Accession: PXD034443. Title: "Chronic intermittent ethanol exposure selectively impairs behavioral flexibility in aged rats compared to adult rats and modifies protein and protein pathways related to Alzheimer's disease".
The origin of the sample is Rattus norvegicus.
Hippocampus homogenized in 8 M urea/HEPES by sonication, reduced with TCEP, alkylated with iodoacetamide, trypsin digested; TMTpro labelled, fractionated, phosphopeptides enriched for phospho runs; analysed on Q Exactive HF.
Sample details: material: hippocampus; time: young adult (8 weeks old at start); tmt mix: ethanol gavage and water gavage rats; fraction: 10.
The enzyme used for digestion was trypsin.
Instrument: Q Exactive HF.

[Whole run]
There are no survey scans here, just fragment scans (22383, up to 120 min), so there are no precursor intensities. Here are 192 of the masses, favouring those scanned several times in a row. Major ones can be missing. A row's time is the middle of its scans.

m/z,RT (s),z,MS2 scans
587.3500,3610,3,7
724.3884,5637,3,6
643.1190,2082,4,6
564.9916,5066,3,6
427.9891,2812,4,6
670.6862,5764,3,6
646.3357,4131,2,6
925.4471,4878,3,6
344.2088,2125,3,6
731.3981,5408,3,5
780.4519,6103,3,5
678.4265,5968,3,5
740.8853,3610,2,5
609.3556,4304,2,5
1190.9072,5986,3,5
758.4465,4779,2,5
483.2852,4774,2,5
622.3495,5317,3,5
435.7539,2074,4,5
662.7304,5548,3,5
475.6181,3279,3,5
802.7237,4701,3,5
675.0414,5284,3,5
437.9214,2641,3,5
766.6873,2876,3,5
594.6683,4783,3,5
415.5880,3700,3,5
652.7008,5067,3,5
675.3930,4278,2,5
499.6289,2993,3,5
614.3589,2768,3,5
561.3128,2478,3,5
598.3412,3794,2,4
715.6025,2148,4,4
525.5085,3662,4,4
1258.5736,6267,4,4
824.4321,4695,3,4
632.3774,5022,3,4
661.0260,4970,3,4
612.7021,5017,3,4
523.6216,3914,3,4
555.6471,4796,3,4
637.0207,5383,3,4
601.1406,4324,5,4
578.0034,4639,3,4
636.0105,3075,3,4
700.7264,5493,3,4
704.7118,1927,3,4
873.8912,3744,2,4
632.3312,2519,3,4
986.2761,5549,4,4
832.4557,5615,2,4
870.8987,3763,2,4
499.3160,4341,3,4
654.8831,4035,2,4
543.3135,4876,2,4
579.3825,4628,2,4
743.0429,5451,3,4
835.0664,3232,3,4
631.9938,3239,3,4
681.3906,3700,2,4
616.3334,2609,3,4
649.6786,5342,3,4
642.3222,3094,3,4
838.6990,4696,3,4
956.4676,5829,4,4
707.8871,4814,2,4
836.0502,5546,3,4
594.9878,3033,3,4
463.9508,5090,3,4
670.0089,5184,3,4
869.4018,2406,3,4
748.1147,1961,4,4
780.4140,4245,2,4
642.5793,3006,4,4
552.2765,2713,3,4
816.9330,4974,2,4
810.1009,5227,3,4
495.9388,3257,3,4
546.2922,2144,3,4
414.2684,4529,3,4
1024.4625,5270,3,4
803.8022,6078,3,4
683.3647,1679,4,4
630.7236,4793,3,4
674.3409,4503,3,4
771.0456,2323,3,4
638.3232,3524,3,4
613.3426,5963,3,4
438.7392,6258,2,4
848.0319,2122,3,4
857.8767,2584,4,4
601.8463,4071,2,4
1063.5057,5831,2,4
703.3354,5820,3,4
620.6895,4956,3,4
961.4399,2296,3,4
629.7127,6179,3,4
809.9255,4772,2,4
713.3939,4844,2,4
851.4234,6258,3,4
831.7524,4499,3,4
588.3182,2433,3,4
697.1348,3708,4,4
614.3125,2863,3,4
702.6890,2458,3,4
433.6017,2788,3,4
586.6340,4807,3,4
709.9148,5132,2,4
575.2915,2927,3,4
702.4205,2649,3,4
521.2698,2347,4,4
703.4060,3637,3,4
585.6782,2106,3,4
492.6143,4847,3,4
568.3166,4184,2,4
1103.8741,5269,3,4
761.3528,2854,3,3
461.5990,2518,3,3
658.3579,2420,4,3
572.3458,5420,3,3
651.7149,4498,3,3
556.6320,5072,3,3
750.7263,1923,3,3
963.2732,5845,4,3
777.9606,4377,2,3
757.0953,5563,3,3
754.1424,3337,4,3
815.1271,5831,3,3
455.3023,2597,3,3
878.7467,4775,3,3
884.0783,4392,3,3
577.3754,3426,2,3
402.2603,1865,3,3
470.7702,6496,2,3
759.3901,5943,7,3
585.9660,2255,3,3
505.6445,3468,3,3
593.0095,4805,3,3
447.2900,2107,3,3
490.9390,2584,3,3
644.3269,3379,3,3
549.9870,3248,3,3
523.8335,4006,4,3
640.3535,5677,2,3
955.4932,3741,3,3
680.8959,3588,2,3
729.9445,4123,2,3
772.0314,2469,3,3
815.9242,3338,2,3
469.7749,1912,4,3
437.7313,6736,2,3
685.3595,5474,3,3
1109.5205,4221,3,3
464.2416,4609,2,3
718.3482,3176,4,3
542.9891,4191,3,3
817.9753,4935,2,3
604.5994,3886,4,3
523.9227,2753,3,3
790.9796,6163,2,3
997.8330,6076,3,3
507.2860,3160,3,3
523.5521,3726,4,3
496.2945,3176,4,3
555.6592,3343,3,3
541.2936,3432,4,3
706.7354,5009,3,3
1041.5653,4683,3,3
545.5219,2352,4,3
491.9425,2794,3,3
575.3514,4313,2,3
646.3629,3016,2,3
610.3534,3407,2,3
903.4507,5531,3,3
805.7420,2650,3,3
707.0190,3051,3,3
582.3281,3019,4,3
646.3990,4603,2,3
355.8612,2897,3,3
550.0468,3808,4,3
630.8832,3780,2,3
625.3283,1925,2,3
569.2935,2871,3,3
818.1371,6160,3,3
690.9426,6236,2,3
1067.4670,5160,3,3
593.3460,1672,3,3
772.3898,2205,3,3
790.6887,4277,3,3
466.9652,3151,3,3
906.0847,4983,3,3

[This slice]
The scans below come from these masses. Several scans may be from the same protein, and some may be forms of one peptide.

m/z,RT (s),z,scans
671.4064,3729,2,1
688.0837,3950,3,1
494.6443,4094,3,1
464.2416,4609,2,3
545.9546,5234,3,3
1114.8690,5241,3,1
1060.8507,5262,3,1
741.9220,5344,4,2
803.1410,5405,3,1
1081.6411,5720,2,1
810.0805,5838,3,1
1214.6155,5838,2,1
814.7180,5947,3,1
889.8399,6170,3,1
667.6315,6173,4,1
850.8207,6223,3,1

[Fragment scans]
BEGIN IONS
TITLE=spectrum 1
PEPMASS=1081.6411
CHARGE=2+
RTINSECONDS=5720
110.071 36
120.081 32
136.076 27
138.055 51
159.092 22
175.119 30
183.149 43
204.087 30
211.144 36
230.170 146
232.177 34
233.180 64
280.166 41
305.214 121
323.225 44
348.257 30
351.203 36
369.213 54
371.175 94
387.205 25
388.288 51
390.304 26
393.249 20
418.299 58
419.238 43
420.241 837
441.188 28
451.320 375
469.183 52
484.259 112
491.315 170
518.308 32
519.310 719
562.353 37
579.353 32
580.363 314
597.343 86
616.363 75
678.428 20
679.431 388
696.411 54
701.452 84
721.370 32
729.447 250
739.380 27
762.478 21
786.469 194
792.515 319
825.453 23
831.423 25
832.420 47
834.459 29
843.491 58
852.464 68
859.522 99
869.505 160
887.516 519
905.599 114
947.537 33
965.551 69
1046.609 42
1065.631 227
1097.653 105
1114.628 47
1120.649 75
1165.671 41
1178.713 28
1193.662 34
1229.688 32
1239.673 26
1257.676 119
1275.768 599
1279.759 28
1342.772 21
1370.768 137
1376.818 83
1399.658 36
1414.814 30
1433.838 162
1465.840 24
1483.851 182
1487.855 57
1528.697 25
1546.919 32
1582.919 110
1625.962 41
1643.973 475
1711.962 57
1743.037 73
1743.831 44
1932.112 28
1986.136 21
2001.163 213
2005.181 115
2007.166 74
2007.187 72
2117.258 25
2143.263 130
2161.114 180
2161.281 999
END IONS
Matched peaks:
183.149	int PL-CO
211.144	int PL
305.214	tag ion
369.213	int PLGT
371.175	int PLC(cam)
387.205	int LC(cam)I
420.241	b1
451.320	y1
484.259	int PLC(cam)I
491.315	a2
519.310	b2
562.353	y2-H2O
579.353	int PLGTPL
580.363	y2
597.343	int PLC(cam)II
616.363	b3
679.431	y3
696.411	int PLC(cam)IIV
701.452	a4
729.447	b4
786.469	b5
792.515	y4
859.522	a6
869.505	b6-H2O
887.516	b6
905.599	y5
1065.631	y6
1097.653	b8
1178.713	y7
1229.688	a9
1239.673	b9-H2O
1257.676	b9
1275.768	y8
1342.772	a10
1370.768	b10
1376.818	y9
1433.838	y10
1465.840	b11-H2O
1483.851	b11
1546.919	y11
1582.919	b12
1625.962	y12-H2O
1643.973	y12
1711.962	b13
1743.037	y13
Interpretation: (tmtpro)-DVPLGTPLC(cam)IIVEK(tmtpro) (confidence 0.99)

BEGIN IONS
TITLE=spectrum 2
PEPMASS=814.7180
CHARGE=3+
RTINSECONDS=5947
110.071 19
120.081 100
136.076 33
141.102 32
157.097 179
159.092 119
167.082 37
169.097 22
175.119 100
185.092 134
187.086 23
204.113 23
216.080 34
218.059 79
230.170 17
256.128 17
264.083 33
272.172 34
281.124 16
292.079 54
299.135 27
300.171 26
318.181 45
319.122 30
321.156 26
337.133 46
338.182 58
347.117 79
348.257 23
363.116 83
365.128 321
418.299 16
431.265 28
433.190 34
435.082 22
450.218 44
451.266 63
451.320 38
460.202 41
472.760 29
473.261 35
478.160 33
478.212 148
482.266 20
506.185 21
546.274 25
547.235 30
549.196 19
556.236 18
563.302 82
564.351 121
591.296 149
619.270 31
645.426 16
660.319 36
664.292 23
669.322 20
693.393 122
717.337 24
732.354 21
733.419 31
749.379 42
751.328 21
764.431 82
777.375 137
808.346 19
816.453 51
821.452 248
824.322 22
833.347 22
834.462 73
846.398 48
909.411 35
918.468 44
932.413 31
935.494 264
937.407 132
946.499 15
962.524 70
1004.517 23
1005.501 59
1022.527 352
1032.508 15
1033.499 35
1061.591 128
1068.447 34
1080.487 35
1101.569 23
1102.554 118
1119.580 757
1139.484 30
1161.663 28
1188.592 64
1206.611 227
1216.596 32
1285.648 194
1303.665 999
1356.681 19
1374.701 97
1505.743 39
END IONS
Matched peaks:
120.081	imm. F
136.076	imm. Y
141.102	int AP-CO
157.097	int PS-CO
159.092	imm. W
167.082	int PS-H2O
169.097	int AP
175.119	y1
185.092	int PS
218.059	b2
256.128	int APS
264.083	int C(cam)M-CO
281.124	int PSN-H2O
292.079	int C(cam)M
299.135	int PSN
300.171	int LW
318.181	int GFL
321.156	y2-NH3
337.133	a3
338.182	y2
347.117	b3-H2O
363.116	int C(cam)MA
365.128	b3
431.265	int GFLL
450.218	a4
451.266	y3
460.202	b4-H2O
478.160	int WC(cam)M
478.212	b4
549.196	int WC(cam)MA
556.236	int PSNGAE
563.302	a5
564.351	y4
591.296	b5
693.393	y5
749.379	a6
764.431	y6
777.375	b6
821.452	y7
909.411	a7
918.468	y8-NH3
935.494	y8
937.407	b7
1004.517	y9-H2O
1005.501	y9-NH3
1022.527	y9
1068.447	b8
1101.569	y10-H2O
1102.554	y10-NH3
1119.580	y10
1139.484	b9
1188.592	y11-H2O
1206.611	y11
1285.648	y12-H2O
1303.665	y12
1356.681	y13-H2O
1374.701	y13
1505.743	y14
Interpretation: C(cam)GFLLWC(cam)MAPSPSNGAELLYR (confidence 0.99)

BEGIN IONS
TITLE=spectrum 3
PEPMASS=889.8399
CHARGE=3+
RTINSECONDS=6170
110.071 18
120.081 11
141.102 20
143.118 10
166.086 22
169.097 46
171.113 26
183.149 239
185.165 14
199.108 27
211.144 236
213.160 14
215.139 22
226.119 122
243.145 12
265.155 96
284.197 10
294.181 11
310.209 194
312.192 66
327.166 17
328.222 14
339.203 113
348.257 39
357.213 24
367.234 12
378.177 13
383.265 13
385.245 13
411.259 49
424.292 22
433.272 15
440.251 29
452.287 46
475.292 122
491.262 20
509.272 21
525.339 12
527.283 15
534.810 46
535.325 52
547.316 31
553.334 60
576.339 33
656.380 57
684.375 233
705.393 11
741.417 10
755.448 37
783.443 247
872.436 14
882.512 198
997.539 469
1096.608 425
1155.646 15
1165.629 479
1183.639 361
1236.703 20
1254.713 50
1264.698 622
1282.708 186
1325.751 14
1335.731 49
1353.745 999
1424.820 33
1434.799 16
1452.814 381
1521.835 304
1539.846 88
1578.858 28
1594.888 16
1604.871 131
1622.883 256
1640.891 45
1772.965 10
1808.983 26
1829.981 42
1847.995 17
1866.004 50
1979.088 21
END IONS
Matched peaks:
110.071	imm. H
120.081	imm. F
141.102	int PA-CO
143.118	int VA-CO
166.086	y1
169.097	int PA
171.113	int VA
183.149	int PI-CO
185.165	int IV-CO
199.108	int TP
211.144	int PI
213.160	int IV
215.139	int IT
226.119	int PAG
265.155	y2
284.197	int GLI
294.181	int ITP-H2O
312.192	int ITP
327.166	int TPAG
328.222	int LIT
339.203	int PAGL
357.213	int VSVA
385.245	int GLIT
411.259	int TPIV
433.272	b1
452.287	int PAGLI
475.292	y4
547.316	b2
553.334	int PAGLIT
576.339	y5
656.380	a3
684.375	b3
755.448	a4
783.443	b4
882.512	b5
997.539	b6
1096.608	b7
1155.646	a8
1165.629	b8-H2O
1183.639	b8
1254.713	a9
1264.698	b9-H2O
1282.708	b9
1325.751	a10
1335.731	b10-H2O
1353.745	b10
1424.820	a11
1434.799	b11-H2O
1452.814	b11
1521.835	b12-H2O
1539.846	b12
1622.883	b13-H2O
1640.891	b13
1808.983	b15
1847.995	b16-H2O
1866.004	b16
1979.088	b17
Interpretation: (tmtpro)-QNHVVDVSVAVSTPAGLITPIVF (confidence 0.99)

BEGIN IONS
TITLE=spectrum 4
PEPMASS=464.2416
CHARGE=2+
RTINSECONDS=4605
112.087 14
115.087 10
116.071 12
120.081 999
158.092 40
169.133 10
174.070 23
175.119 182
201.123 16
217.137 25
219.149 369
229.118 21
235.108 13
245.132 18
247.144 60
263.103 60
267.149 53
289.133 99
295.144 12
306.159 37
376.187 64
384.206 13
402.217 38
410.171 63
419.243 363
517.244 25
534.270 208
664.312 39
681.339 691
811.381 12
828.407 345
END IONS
Matched peaks: none made
Interpretation: unidentified

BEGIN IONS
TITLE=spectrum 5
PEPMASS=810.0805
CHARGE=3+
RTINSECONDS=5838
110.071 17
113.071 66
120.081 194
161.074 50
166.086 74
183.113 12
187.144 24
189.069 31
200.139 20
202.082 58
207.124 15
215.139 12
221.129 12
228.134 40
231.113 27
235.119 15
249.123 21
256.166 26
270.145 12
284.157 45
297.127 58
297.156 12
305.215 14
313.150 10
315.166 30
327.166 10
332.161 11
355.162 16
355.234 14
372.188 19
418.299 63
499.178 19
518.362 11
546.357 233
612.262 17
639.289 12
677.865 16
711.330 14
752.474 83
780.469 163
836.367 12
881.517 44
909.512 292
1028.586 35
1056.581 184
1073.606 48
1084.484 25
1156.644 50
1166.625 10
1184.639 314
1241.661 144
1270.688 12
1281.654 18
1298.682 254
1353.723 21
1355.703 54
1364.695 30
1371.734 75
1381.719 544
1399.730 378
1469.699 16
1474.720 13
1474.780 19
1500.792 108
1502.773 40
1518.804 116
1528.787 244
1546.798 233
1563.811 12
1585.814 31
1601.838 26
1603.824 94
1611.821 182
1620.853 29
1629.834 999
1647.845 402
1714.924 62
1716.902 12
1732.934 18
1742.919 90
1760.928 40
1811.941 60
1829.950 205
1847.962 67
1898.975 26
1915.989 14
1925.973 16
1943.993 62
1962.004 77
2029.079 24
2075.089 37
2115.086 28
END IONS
Matched peaks:
110.071	imm. H
120.081	imm. F
161.074	int GM-CO
166.086	y1
187.144	int TI-CO
189.069	int GM
200.139	int NL-CO
202.082	int SN
207.124	int PH-CO
215.139	int TI
221.129	int TF-CO
228.134	int NL
231.113	int TF-H2O
235.119	int PH
249.123	int TF
297.127	y2
297.156	int ISN-H2O
305.215	tag ion
315.166	int ISN
372.188	int SNLG
418.299	b1
518.362	a2
546.357	b2
639.289	int PHEFQ
752.474	a4
780.469	b4
881.517	a5
909.512	b5
1028.586	a6
1056.581	b6
1156.644	a7
1166.625	b7-H2O
1184.639	b7
1241.661	b8
1270.688	a9
1281.654	b9-NH3
1298.682	b9
1371.734	a10
1381.719	b10-H2O
1399.730	b10
1518.804	a11
1528.787	b11-H2O
1546.798	b11
1629.834	b12-H2O
1647.845	b12
1732.934	a13
1742.919	b13-H2O
1760.928	b13
1829.950	b14-H2O
1847.962	b14
1943.993	b15-H2O
1962.004	b15
2075.089	b16
2115.086	b17-NH3
Interpretation: (tmtpro)-LQPHEFQGGTFTISNLGMF (confidence 0.99)

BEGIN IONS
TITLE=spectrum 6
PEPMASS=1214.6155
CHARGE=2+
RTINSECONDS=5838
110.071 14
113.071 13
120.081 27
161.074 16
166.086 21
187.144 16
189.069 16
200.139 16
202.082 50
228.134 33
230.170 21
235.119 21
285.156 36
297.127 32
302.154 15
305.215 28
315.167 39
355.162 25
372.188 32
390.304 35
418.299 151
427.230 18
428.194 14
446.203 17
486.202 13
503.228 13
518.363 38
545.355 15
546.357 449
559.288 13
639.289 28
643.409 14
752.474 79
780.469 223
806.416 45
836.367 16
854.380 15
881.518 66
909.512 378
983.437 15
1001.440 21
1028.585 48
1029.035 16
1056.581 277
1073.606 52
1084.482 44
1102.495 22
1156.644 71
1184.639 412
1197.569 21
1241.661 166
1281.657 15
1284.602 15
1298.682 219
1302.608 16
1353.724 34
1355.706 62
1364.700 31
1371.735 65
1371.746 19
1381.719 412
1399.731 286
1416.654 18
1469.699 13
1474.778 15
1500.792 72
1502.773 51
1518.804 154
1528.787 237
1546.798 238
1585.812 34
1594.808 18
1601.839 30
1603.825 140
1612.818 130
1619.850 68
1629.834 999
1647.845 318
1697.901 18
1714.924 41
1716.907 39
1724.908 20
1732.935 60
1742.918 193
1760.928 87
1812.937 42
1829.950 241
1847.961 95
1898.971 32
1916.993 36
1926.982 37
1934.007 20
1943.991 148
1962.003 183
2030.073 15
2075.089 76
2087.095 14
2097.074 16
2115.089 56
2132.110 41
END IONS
Same neutral mass as scan 5, in a different charge state and at about the same time. Shared peaks include scan 5's b11, b12, b13, b14, b15, b16, y1 and y2.
Matched peaks:
110.071	imm. H
120.081	imm. F
161.074	int GM-CO
166.086	y1
189.069	int GM
200.139	int NL-CO
202.082	int SN
228.134	int NL
235.119	int PH
285.156	int NLG
297.127	y2
302.154	int LGM
305.215	tag ion
315.167	int ISN
372.188	int SNLG
390.304	a1
418.299	b1
518.363	a2
546.357	b2
639.289	int PHEFQ
643.409	b3
752.474	a4
780.469	b4
881.518	a5
909.512	b5
1028.585	a6
1029.035	b16-H2O++
1056.581	b6
1156.644	a7
1184.639	b7
1241.661	b8
1281.657	b9-NH3
1298.682	b9
1371.735	a10
1381.719	b10-H2O
1399.731	b10
1518.804	a11
1528.787	b11-H2O
1546.798	b11
1619.850	a12
1629.834	b12-H2O
1647.845	b12
1732.935	a13
1742.918	b13-H2O
1760.928	b13
1829.950	b14-H2O
1847.961	b14
1934.007	a15
1943.991	b15-H2O
1962.003	b15
2075.089	b16
2115.089	b17-NH3
2132.110	b17
Interpretation: (tmtpro)-LQPHEFQGGTFTISNLGMF (confidence 0.99)

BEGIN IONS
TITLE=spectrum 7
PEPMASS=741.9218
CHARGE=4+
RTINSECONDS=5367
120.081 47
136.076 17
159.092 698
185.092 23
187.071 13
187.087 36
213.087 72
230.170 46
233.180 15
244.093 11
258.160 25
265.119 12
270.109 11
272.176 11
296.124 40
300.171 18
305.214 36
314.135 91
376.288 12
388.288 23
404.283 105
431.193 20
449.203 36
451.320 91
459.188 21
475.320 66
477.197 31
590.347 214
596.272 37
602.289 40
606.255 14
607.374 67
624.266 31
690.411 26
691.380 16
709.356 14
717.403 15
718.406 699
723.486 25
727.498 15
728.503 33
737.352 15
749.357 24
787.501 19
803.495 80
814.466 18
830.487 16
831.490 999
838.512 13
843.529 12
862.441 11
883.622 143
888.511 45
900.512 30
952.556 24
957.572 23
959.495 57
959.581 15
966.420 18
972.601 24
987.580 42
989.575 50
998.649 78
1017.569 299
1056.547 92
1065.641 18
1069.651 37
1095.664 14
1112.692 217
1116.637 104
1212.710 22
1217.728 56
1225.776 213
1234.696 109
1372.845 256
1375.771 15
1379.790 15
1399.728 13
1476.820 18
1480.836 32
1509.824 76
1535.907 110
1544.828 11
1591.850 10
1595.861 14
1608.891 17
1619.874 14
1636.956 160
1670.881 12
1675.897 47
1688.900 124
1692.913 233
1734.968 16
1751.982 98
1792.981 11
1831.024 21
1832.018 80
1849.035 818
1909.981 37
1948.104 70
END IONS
Matched peaks:
120.081	imm. F
136.076	imm. Y
159.092	imm. W
185.092	int PD-CO
187.071	int AD
213.087	int PD
244.093	int DQ
265.119	int TY
272.176	int LW-CO
296.124	int PDT-H2O
300.171	int LW
305.214	tag ion
314.135	int PDT
376.288	a1
404.283	b1
451.320	y1
475.320	b2
477.197	int PDTY
590.347	b3
624.266	int PDTYF
690.411	a4
718.406	b4
737.352	int PDTYFL
803.495	a5
814.466	b5-NH3
831.490	b5
883.622	y2
989.575	a6
998.649	y3
1017.569	b6
1095.664	y4-NH3
1112.692	y4
1116.637	b7
1225.776	y5
1372.845	y6
1535.907	y7
1636.956	y8
1734.968	y9-NH3
1751.982	y9
1831.024	y10-H2O
1832.018	y10-NH3
1849.035	y10
1948.104	y11
Interpretation: (tmtpro)-VADQLWVPDTYFLNDK(tmtpro)K(tmtpro) (confidence 0.99)

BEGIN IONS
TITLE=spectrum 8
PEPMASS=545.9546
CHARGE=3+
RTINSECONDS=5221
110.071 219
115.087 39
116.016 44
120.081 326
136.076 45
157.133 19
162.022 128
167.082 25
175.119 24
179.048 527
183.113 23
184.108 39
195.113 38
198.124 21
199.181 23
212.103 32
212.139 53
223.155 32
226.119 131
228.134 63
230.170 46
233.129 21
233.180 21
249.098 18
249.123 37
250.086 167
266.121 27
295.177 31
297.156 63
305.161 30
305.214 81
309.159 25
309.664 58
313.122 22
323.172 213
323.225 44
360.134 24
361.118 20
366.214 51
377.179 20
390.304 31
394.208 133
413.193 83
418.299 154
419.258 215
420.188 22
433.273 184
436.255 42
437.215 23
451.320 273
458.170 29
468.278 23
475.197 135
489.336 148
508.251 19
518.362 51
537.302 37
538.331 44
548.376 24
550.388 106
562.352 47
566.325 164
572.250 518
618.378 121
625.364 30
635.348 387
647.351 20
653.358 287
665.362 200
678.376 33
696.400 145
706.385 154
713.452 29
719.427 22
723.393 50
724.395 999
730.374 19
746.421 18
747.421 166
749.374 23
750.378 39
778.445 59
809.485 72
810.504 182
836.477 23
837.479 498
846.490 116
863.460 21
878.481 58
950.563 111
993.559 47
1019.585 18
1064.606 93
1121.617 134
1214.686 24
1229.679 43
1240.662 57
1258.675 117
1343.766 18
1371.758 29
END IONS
Matched peaks:
120.081	imm. F
179.048	y1
184.108	int NP-CO
195.113	int PP
198.124	int PQ-CO
212.103	int NP
226.119	int PQ
228.134	int IN
250.086	y2
297.156	int PQA
305.214	tag ion
309.159	int NPP
323.172	int PPQ
360.134	y3-H2O
361.118	y3-NH3
394.208	int PPQA
419.258	b1
437.215	int NPPQ
458.170	y4-NH3
475.197	y4
538.331	a2
566.325	b2
572.250	y5
625.364	a3
635.348	b3-H2O
653.358	b3
696.400	a4
706.385	b4-H2O
724.395	b4
809.485	a5
837.479	b5
950.563	b6
1064.606	b7
Interpretation: (tmtpro)-NFSAIINPPQAC(cam) (confidence 0.99)

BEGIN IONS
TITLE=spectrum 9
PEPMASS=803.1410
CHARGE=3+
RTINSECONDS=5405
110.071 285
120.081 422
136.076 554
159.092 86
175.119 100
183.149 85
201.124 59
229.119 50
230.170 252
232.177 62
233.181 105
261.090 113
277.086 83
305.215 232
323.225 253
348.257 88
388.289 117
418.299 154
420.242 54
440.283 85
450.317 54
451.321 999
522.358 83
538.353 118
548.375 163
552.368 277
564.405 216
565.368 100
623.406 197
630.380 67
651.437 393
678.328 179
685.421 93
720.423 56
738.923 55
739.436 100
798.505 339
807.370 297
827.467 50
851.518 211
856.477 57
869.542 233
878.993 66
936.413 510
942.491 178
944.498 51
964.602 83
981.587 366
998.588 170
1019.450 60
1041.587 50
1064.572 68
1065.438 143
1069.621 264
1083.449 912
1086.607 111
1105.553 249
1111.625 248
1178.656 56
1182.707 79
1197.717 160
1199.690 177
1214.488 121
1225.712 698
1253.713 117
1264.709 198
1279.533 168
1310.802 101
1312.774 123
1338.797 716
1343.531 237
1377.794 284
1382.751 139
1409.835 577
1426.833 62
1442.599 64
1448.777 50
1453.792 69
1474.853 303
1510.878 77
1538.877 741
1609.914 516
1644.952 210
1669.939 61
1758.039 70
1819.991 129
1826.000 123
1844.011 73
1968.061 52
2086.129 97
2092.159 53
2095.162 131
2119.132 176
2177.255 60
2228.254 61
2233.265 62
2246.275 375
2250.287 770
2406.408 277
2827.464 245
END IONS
Matched peaks:
120.081	imm. F
305.215	tag ion
451.321	y1
564.405	y2
651.437	y3
798.505	y4
869.542	y5
878.993	b10++
981.587	b3
998.588	y6
1069.621	y7
1182.707	y8
1197.717	a5
1225.712	b5
1310.802	a6
1338.797	b6
1409.835	b7
1426.833	y10
1510.878	a8
1538.877	b8
1609.914	b9
1826.000	b11-H2O
1844.011	b11
Interpretation: (tmtpro)-EK(tmtpro)DMLLAEAFSLK(tmtpro) (confidence 0.99)

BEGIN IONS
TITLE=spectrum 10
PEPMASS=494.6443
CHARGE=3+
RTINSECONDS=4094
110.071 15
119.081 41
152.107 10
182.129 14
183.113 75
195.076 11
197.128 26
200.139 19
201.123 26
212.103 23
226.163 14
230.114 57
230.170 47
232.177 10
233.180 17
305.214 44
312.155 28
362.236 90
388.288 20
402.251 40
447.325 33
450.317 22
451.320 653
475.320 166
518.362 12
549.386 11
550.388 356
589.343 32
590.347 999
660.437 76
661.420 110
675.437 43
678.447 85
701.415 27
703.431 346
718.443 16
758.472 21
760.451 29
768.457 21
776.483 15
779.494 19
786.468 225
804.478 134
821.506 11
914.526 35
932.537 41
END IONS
Matched peaks:
212.103	int TQ-H2O
226.163	y1++
230.114	int TQ
305.214	tag ion
362.236	b1
447.325	a2
451.320	y1
475.320	b2
550.388	y2
590.347	b3
660.437	y3-H2O
661.420	y3-NH3
675.437	a4
678.447	y3
703.431	b4
776.483	a5
779.494	y4
786.468	b5-H2O
804.478	b5
914.526	b6-H2O
932.537	b6
Interpretation: (tmtpro)-GIDLTQVK(tmtpro) (confidence 0.99)

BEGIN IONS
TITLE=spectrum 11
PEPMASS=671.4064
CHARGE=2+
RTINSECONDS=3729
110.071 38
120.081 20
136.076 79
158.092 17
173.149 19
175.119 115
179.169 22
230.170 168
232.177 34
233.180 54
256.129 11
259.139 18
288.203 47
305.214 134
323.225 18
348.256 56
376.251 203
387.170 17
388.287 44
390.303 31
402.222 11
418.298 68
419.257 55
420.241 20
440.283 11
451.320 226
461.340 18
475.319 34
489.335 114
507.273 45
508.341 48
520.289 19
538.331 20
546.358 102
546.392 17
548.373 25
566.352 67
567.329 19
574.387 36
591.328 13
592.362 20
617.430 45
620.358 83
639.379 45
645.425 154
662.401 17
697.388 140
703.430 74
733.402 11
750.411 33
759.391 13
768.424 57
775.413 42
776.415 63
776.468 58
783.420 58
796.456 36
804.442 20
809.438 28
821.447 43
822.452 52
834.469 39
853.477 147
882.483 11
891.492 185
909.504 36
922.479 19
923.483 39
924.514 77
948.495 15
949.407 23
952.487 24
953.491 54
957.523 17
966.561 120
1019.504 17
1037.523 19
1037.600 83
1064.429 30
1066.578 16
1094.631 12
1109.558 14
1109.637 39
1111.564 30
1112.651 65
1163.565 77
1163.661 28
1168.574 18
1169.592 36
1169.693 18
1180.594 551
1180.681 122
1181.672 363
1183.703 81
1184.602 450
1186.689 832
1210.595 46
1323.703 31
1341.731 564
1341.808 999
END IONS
Matched peaks:
305.214	tag ion
348.256	a1
376.251	b1
451.320	y1
461.340	a2
489.335	b2
546.358	b3
566.352	y2
617.430	a4
645.425	b4
662.401	prec-H2O++
697.388	y3
776.468	b5
796.456	y4
853.477	y5
891.492	b6
966.561	y6
1341.808	prec
Interpretation: (tmtpro)-ALGVMDK(tmtpro) (confidence 0.98)

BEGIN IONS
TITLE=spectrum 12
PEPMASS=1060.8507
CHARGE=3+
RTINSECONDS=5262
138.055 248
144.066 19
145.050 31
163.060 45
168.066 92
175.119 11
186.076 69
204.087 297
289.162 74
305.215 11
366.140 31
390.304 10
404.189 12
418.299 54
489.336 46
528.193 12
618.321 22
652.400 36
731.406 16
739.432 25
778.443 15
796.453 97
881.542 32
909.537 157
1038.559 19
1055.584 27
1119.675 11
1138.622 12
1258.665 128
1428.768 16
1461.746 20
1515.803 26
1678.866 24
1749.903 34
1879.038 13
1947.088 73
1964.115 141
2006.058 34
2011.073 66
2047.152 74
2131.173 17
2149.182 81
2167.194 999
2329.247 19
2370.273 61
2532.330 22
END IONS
Matched peaks:
138.055	oxonium HexNAc fragment
144.066	oxonium HexNAc fragment
168.066	oxonium HexNAc-2H2O
175.119	y1
186.076	oxonium HexNAc-H2O
204.087	oxonium HexNAc
289.162	y2
305.215	tag ion
366.140	oxonium HexHexNAc
390.304	a1
404.189	y3
418.299	b1
489.336	b2
528.193	oxonium Hex2HexNAc
618.321	y5
652.400	b3
731.406	y6
739.432	b4
778.443	b5-H2O
796.453	b5
881.542	a6
909.537	b6
1038.559	y9-NH3
1055.584	y9
1119.675	b8
1964.115	Y0
2167.194	Y1
2370.273	Y2
2532.330	Y3
Interpretation: (tmtpro)-LAYSGIPLN(HexNAc2Hex5)LTLDNR (confidence 0.90)

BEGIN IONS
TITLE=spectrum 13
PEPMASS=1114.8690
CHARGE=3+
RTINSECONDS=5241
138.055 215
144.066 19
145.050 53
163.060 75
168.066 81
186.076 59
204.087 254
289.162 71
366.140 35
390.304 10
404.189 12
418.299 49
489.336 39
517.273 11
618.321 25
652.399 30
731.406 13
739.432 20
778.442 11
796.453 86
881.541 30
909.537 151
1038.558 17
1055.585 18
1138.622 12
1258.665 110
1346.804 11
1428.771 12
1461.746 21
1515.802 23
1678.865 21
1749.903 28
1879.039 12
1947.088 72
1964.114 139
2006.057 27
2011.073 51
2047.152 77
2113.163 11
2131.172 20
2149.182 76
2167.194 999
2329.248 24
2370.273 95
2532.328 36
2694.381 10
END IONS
Matched peaks:
138.055	oxonium HexNAc fragment
144.066	oxonium HexNAc fragment
168.066	oxonium HexNAc-2H2O
186.076	oxonium HexNAc-H2O
204.087	oxonium HexNAc
289.162	y2
366.140	oxonium HexHexNAc
390.304	a1
404.189	y3
418.299	b1
489.336	b2
517.273	y4
618.321	y5
652.399	b3
731.406	y6
739.432	b4
778.442	b5-H2O
796.453	b5
881.541	a6
909.537	b6
1038.558	y9-NH3
1055.585	y9
1346.804	b10
1964.114	Y0
2167.194	Y1
2370.273	Y2
2532.328	Y3
2694.381	Y4
Interpretation: (tmtpro)-LAYSGIPLN(HexNAc2Hex6)LTLDNR (confidence 0.90)

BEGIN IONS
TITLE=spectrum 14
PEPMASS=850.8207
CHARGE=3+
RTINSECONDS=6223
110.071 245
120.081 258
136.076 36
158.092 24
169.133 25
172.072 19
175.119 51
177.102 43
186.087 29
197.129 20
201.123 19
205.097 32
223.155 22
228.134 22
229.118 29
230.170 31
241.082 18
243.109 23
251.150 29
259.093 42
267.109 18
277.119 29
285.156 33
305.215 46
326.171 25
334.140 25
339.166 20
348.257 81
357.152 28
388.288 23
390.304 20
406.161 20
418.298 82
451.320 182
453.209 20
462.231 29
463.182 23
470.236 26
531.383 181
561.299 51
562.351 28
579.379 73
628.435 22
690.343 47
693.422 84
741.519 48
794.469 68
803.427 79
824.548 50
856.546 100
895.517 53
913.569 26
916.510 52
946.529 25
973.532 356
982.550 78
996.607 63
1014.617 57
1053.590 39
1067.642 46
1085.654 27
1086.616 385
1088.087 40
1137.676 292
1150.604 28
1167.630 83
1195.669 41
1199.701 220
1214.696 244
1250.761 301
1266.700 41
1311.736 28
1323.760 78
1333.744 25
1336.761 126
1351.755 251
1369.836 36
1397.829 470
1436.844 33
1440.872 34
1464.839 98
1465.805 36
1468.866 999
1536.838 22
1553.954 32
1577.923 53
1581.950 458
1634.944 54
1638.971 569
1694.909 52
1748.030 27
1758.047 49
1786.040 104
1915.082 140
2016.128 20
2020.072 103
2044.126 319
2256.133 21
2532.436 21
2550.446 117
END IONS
Matched peaks:
110.071	imm. H
158.092	y1-NH3
175.119	y1
305.215	tag ion
326.171	int PLD
390.304	a1
418.298	b1
462.231	y4
531.383	b2
561.299	y5
628.435	b3
690.343	y6
741.519	b4
803.427	y7
856.546	b5
913.569	b6
916.510	y8
973.532	y9
996.607	b7-H2O
1014.617	b7
1067.642	b8-H2O
1085.654	b8
1086.616	y10
1199.701	y11
1214.696	b9
1323.760	a10
1333.744	b10-H2O
1336.761	y12
1351.755	b10
1436.844	a11
1464.839	b11
1465.805	y13
1536.838	y14
1577.923	b12
1634.944	b13
1694.909	y16
1748.030	b14
2020.072	y19
2550.446	prec
Interpretation: (tmtpro)-ILPLDGTAEHLLGLLEVGTER (confidence 0.99)

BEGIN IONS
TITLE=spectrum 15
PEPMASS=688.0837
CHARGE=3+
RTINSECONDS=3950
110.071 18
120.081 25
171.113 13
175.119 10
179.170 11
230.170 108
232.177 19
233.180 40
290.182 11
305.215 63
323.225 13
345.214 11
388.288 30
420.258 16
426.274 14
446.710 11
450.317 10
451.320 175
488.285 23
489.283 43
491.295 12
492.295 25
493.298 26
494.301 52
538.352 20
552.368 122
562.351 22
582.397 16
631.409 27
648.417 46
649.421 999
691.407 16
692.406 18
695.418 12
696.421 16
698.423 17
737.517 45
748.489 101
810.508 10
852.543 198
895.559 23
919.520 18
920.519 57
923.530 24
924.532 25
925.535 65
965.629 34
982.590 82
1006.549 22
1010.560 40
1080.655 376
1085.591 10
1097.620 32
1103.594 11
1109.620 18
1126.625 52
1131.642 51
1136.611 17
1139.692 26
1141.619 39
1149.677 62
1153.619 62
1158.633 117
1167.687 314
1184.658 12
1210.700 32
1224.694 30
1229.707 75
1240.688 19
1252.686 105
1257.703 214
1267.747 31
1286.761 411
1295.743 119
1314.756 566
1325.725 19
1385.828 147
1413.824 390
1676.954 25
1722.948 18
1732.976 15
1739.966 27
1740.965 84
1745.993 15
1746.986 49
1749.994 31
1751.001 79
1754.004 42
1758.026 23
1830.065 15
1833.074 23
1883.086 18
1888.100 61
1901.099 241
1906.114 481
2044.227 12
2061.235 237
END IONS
Matched peaks:
120.081	imm. F
305.215	tag ion
451.320	y1
552.368	y2
631.409	y3-H2O
649.421	y3
737.517	b1
748.489	y4
852.543	b2
895.559	y5
965.629	b3
982.590	y6
1080.655	b4
1097.620	y7
1139.692	a5
1149.677	b5-H2O
1167.687	b5
1210.700	y8
1286.761	a6
1314.756	b6
1325.725	y9
1385.828	a7
1413.824	b7
Interpretation: (tmtpro)-K(tmtpro)DIDSFVPTK(tmtpro) (confidence 0.99)

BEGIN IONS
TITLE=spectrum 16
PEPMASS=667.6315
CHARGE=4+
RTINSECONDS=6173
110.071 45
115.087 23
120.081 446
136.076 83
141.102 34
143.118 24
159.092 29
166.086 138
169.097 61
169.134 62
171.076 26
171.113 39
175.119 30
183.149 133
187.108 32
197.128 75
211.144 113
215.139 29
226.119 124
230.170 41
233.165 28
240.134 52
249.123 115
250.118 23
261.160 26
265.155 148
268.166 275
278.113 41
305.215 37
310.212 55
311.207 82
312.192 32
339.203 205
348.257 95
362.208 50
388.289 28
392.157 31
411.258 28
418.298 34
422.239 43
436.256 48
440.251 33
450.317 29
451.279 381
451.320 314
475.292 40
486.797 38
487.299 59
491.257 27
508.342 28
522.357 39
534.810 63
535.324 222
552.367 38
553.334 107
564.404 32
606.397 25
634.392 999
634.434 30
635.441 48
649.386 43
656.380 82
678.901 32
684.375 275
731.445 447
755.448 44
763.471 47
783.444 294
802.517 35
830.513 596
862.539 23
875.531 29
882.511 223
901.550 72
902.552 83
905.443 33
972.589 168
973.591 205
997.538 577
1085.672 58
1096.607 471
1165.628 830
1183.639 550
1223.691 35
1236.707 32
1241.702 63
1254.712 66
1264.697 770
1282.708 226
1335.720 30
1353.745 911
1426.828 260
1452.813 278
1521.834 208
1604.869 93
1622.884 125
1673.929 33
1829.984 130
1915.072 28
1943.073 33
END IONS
Same neutral mass as scan 3, in a different charge state and at about the same time. Shared peaks include that scan's b7, b8, b9, b10, b11, y1, y2 and y4.
Matched peaks:
110.071	imm. H
120.081	imm. F
141.102	int PA-CO
143.118	int VA-CO
166.086	y1
169.097	int PA
171.113	int VA
183.149	int PI-CO
187.108	int VS
197.128	int IT-H2O
211.144	int PI
215.139	int IT
226.119	int PAG
265.155	y2
305.215	tag ion
310.212	int PIV
312.192	int ITP
339.203	int PAGL
411.258	int TPIV
475.292	y4
553.334	int PAGLIT
656.380	a3
684.375	b3
755.448	a4
783.444	b4
882.511	b5
997.538	b6
1096.607	b7
1165.628	b8-H2O
1183.639	b8
1254.712	a9
1264.697	b9-H2O
1282.708	b9
1353.745	b10
1452.813	b11
1521.834	b12-H2O
1622.884	b13-H2O
Interpretation: (tmtpro)-QNHVVDVSVAVSTPAGLITPIVF (confidence 0.99)

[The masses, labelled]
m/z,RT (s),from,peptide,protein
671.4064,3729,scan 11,(tmtpro)-ALGVMDK(tmtpro),Kndc1
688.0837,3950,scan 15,(tmtpro)-K(tmtpro)DIDSFVPTK(tmtpro),Dlat
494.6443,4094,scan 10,(tmtpro)-GIDLTQVK(tmtpro),Dlat
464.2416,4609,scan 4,not assigned,-
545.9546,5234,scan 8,(tmtpro)-NFSAIINPPQAC(cam),Dlat
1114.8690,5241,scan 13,(tmtpro)-LAYSGIPLN(HexNAc2Hex6)LTLDNR,Gabrb3
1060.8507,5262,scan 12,(tmtpro)-LAYSGIPLN(HexNAc2Hex5)LTLDNR,Gabrb3
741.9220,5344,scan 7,(tmtpro)-VADQLWVPDTYFLNDK(tmtpro)K(tmtpro),Gabrb3 (or a close relative)
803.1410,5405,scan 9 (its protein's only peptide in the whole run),(tmtpro)-EK(tmtpro)DMLLAEAFSLK(tmtpro),Myo18a (rests on one peptide)
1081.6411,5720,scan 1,(tmtpro)-DVPLGTPLC(cam)IIVEK(tmtpro),Dlat
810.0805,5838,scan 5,(tmtpro)-LQPHEFQGGTFTISNLGMF,Dlat
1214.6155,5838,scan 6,(tmtpro)-LQPHEFQGGTFTISNLGMF,Dlat
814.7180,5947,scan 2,C(cam)GFLLWC(cam)MAPSPSNGAELLYR,Reep5
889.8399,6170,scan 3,(tmtpro)-QNHVVDVSVAVSTPAGLITPIVF,Dlat
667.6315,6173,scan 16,(tmtpro)-QNHVVDVSVAVSTPAGLITPIVF,Dlat
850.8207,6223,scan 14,(tmtpro)-ILPLDGTAEHLLGLLEVGTER,Kndc1

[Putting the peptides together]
- Scans 1, 3, 5, 6, 8, 10, 15 and 16: 6 peptides of Dihydrolipoyllysine-residue acetyltransferase component of pyruvate dehydrogenase complex, mitochondrial (Dlat, P08461). These scans cover residues 273-286, 355-362, 373-382, 490-512, 538-556 and 560-571 of its 632 residues.
- Scans 7, 12 and 13: 2 peptides of Gamma-aminobutyric acid receptor subunit beta-3 (Gabrb3, P63079). These scans cover residues 97-128 of its 473 residues. 1 of the peptides could also come from a close relative.
- Scans 11 and 14: 2 peptides of Kinase non-catalytic C-lobe domain-containing protein 1 (Kndc1, D4A8Q2). These scans cover residues 1346-1366 and 1490-1496 of its 1742 residues.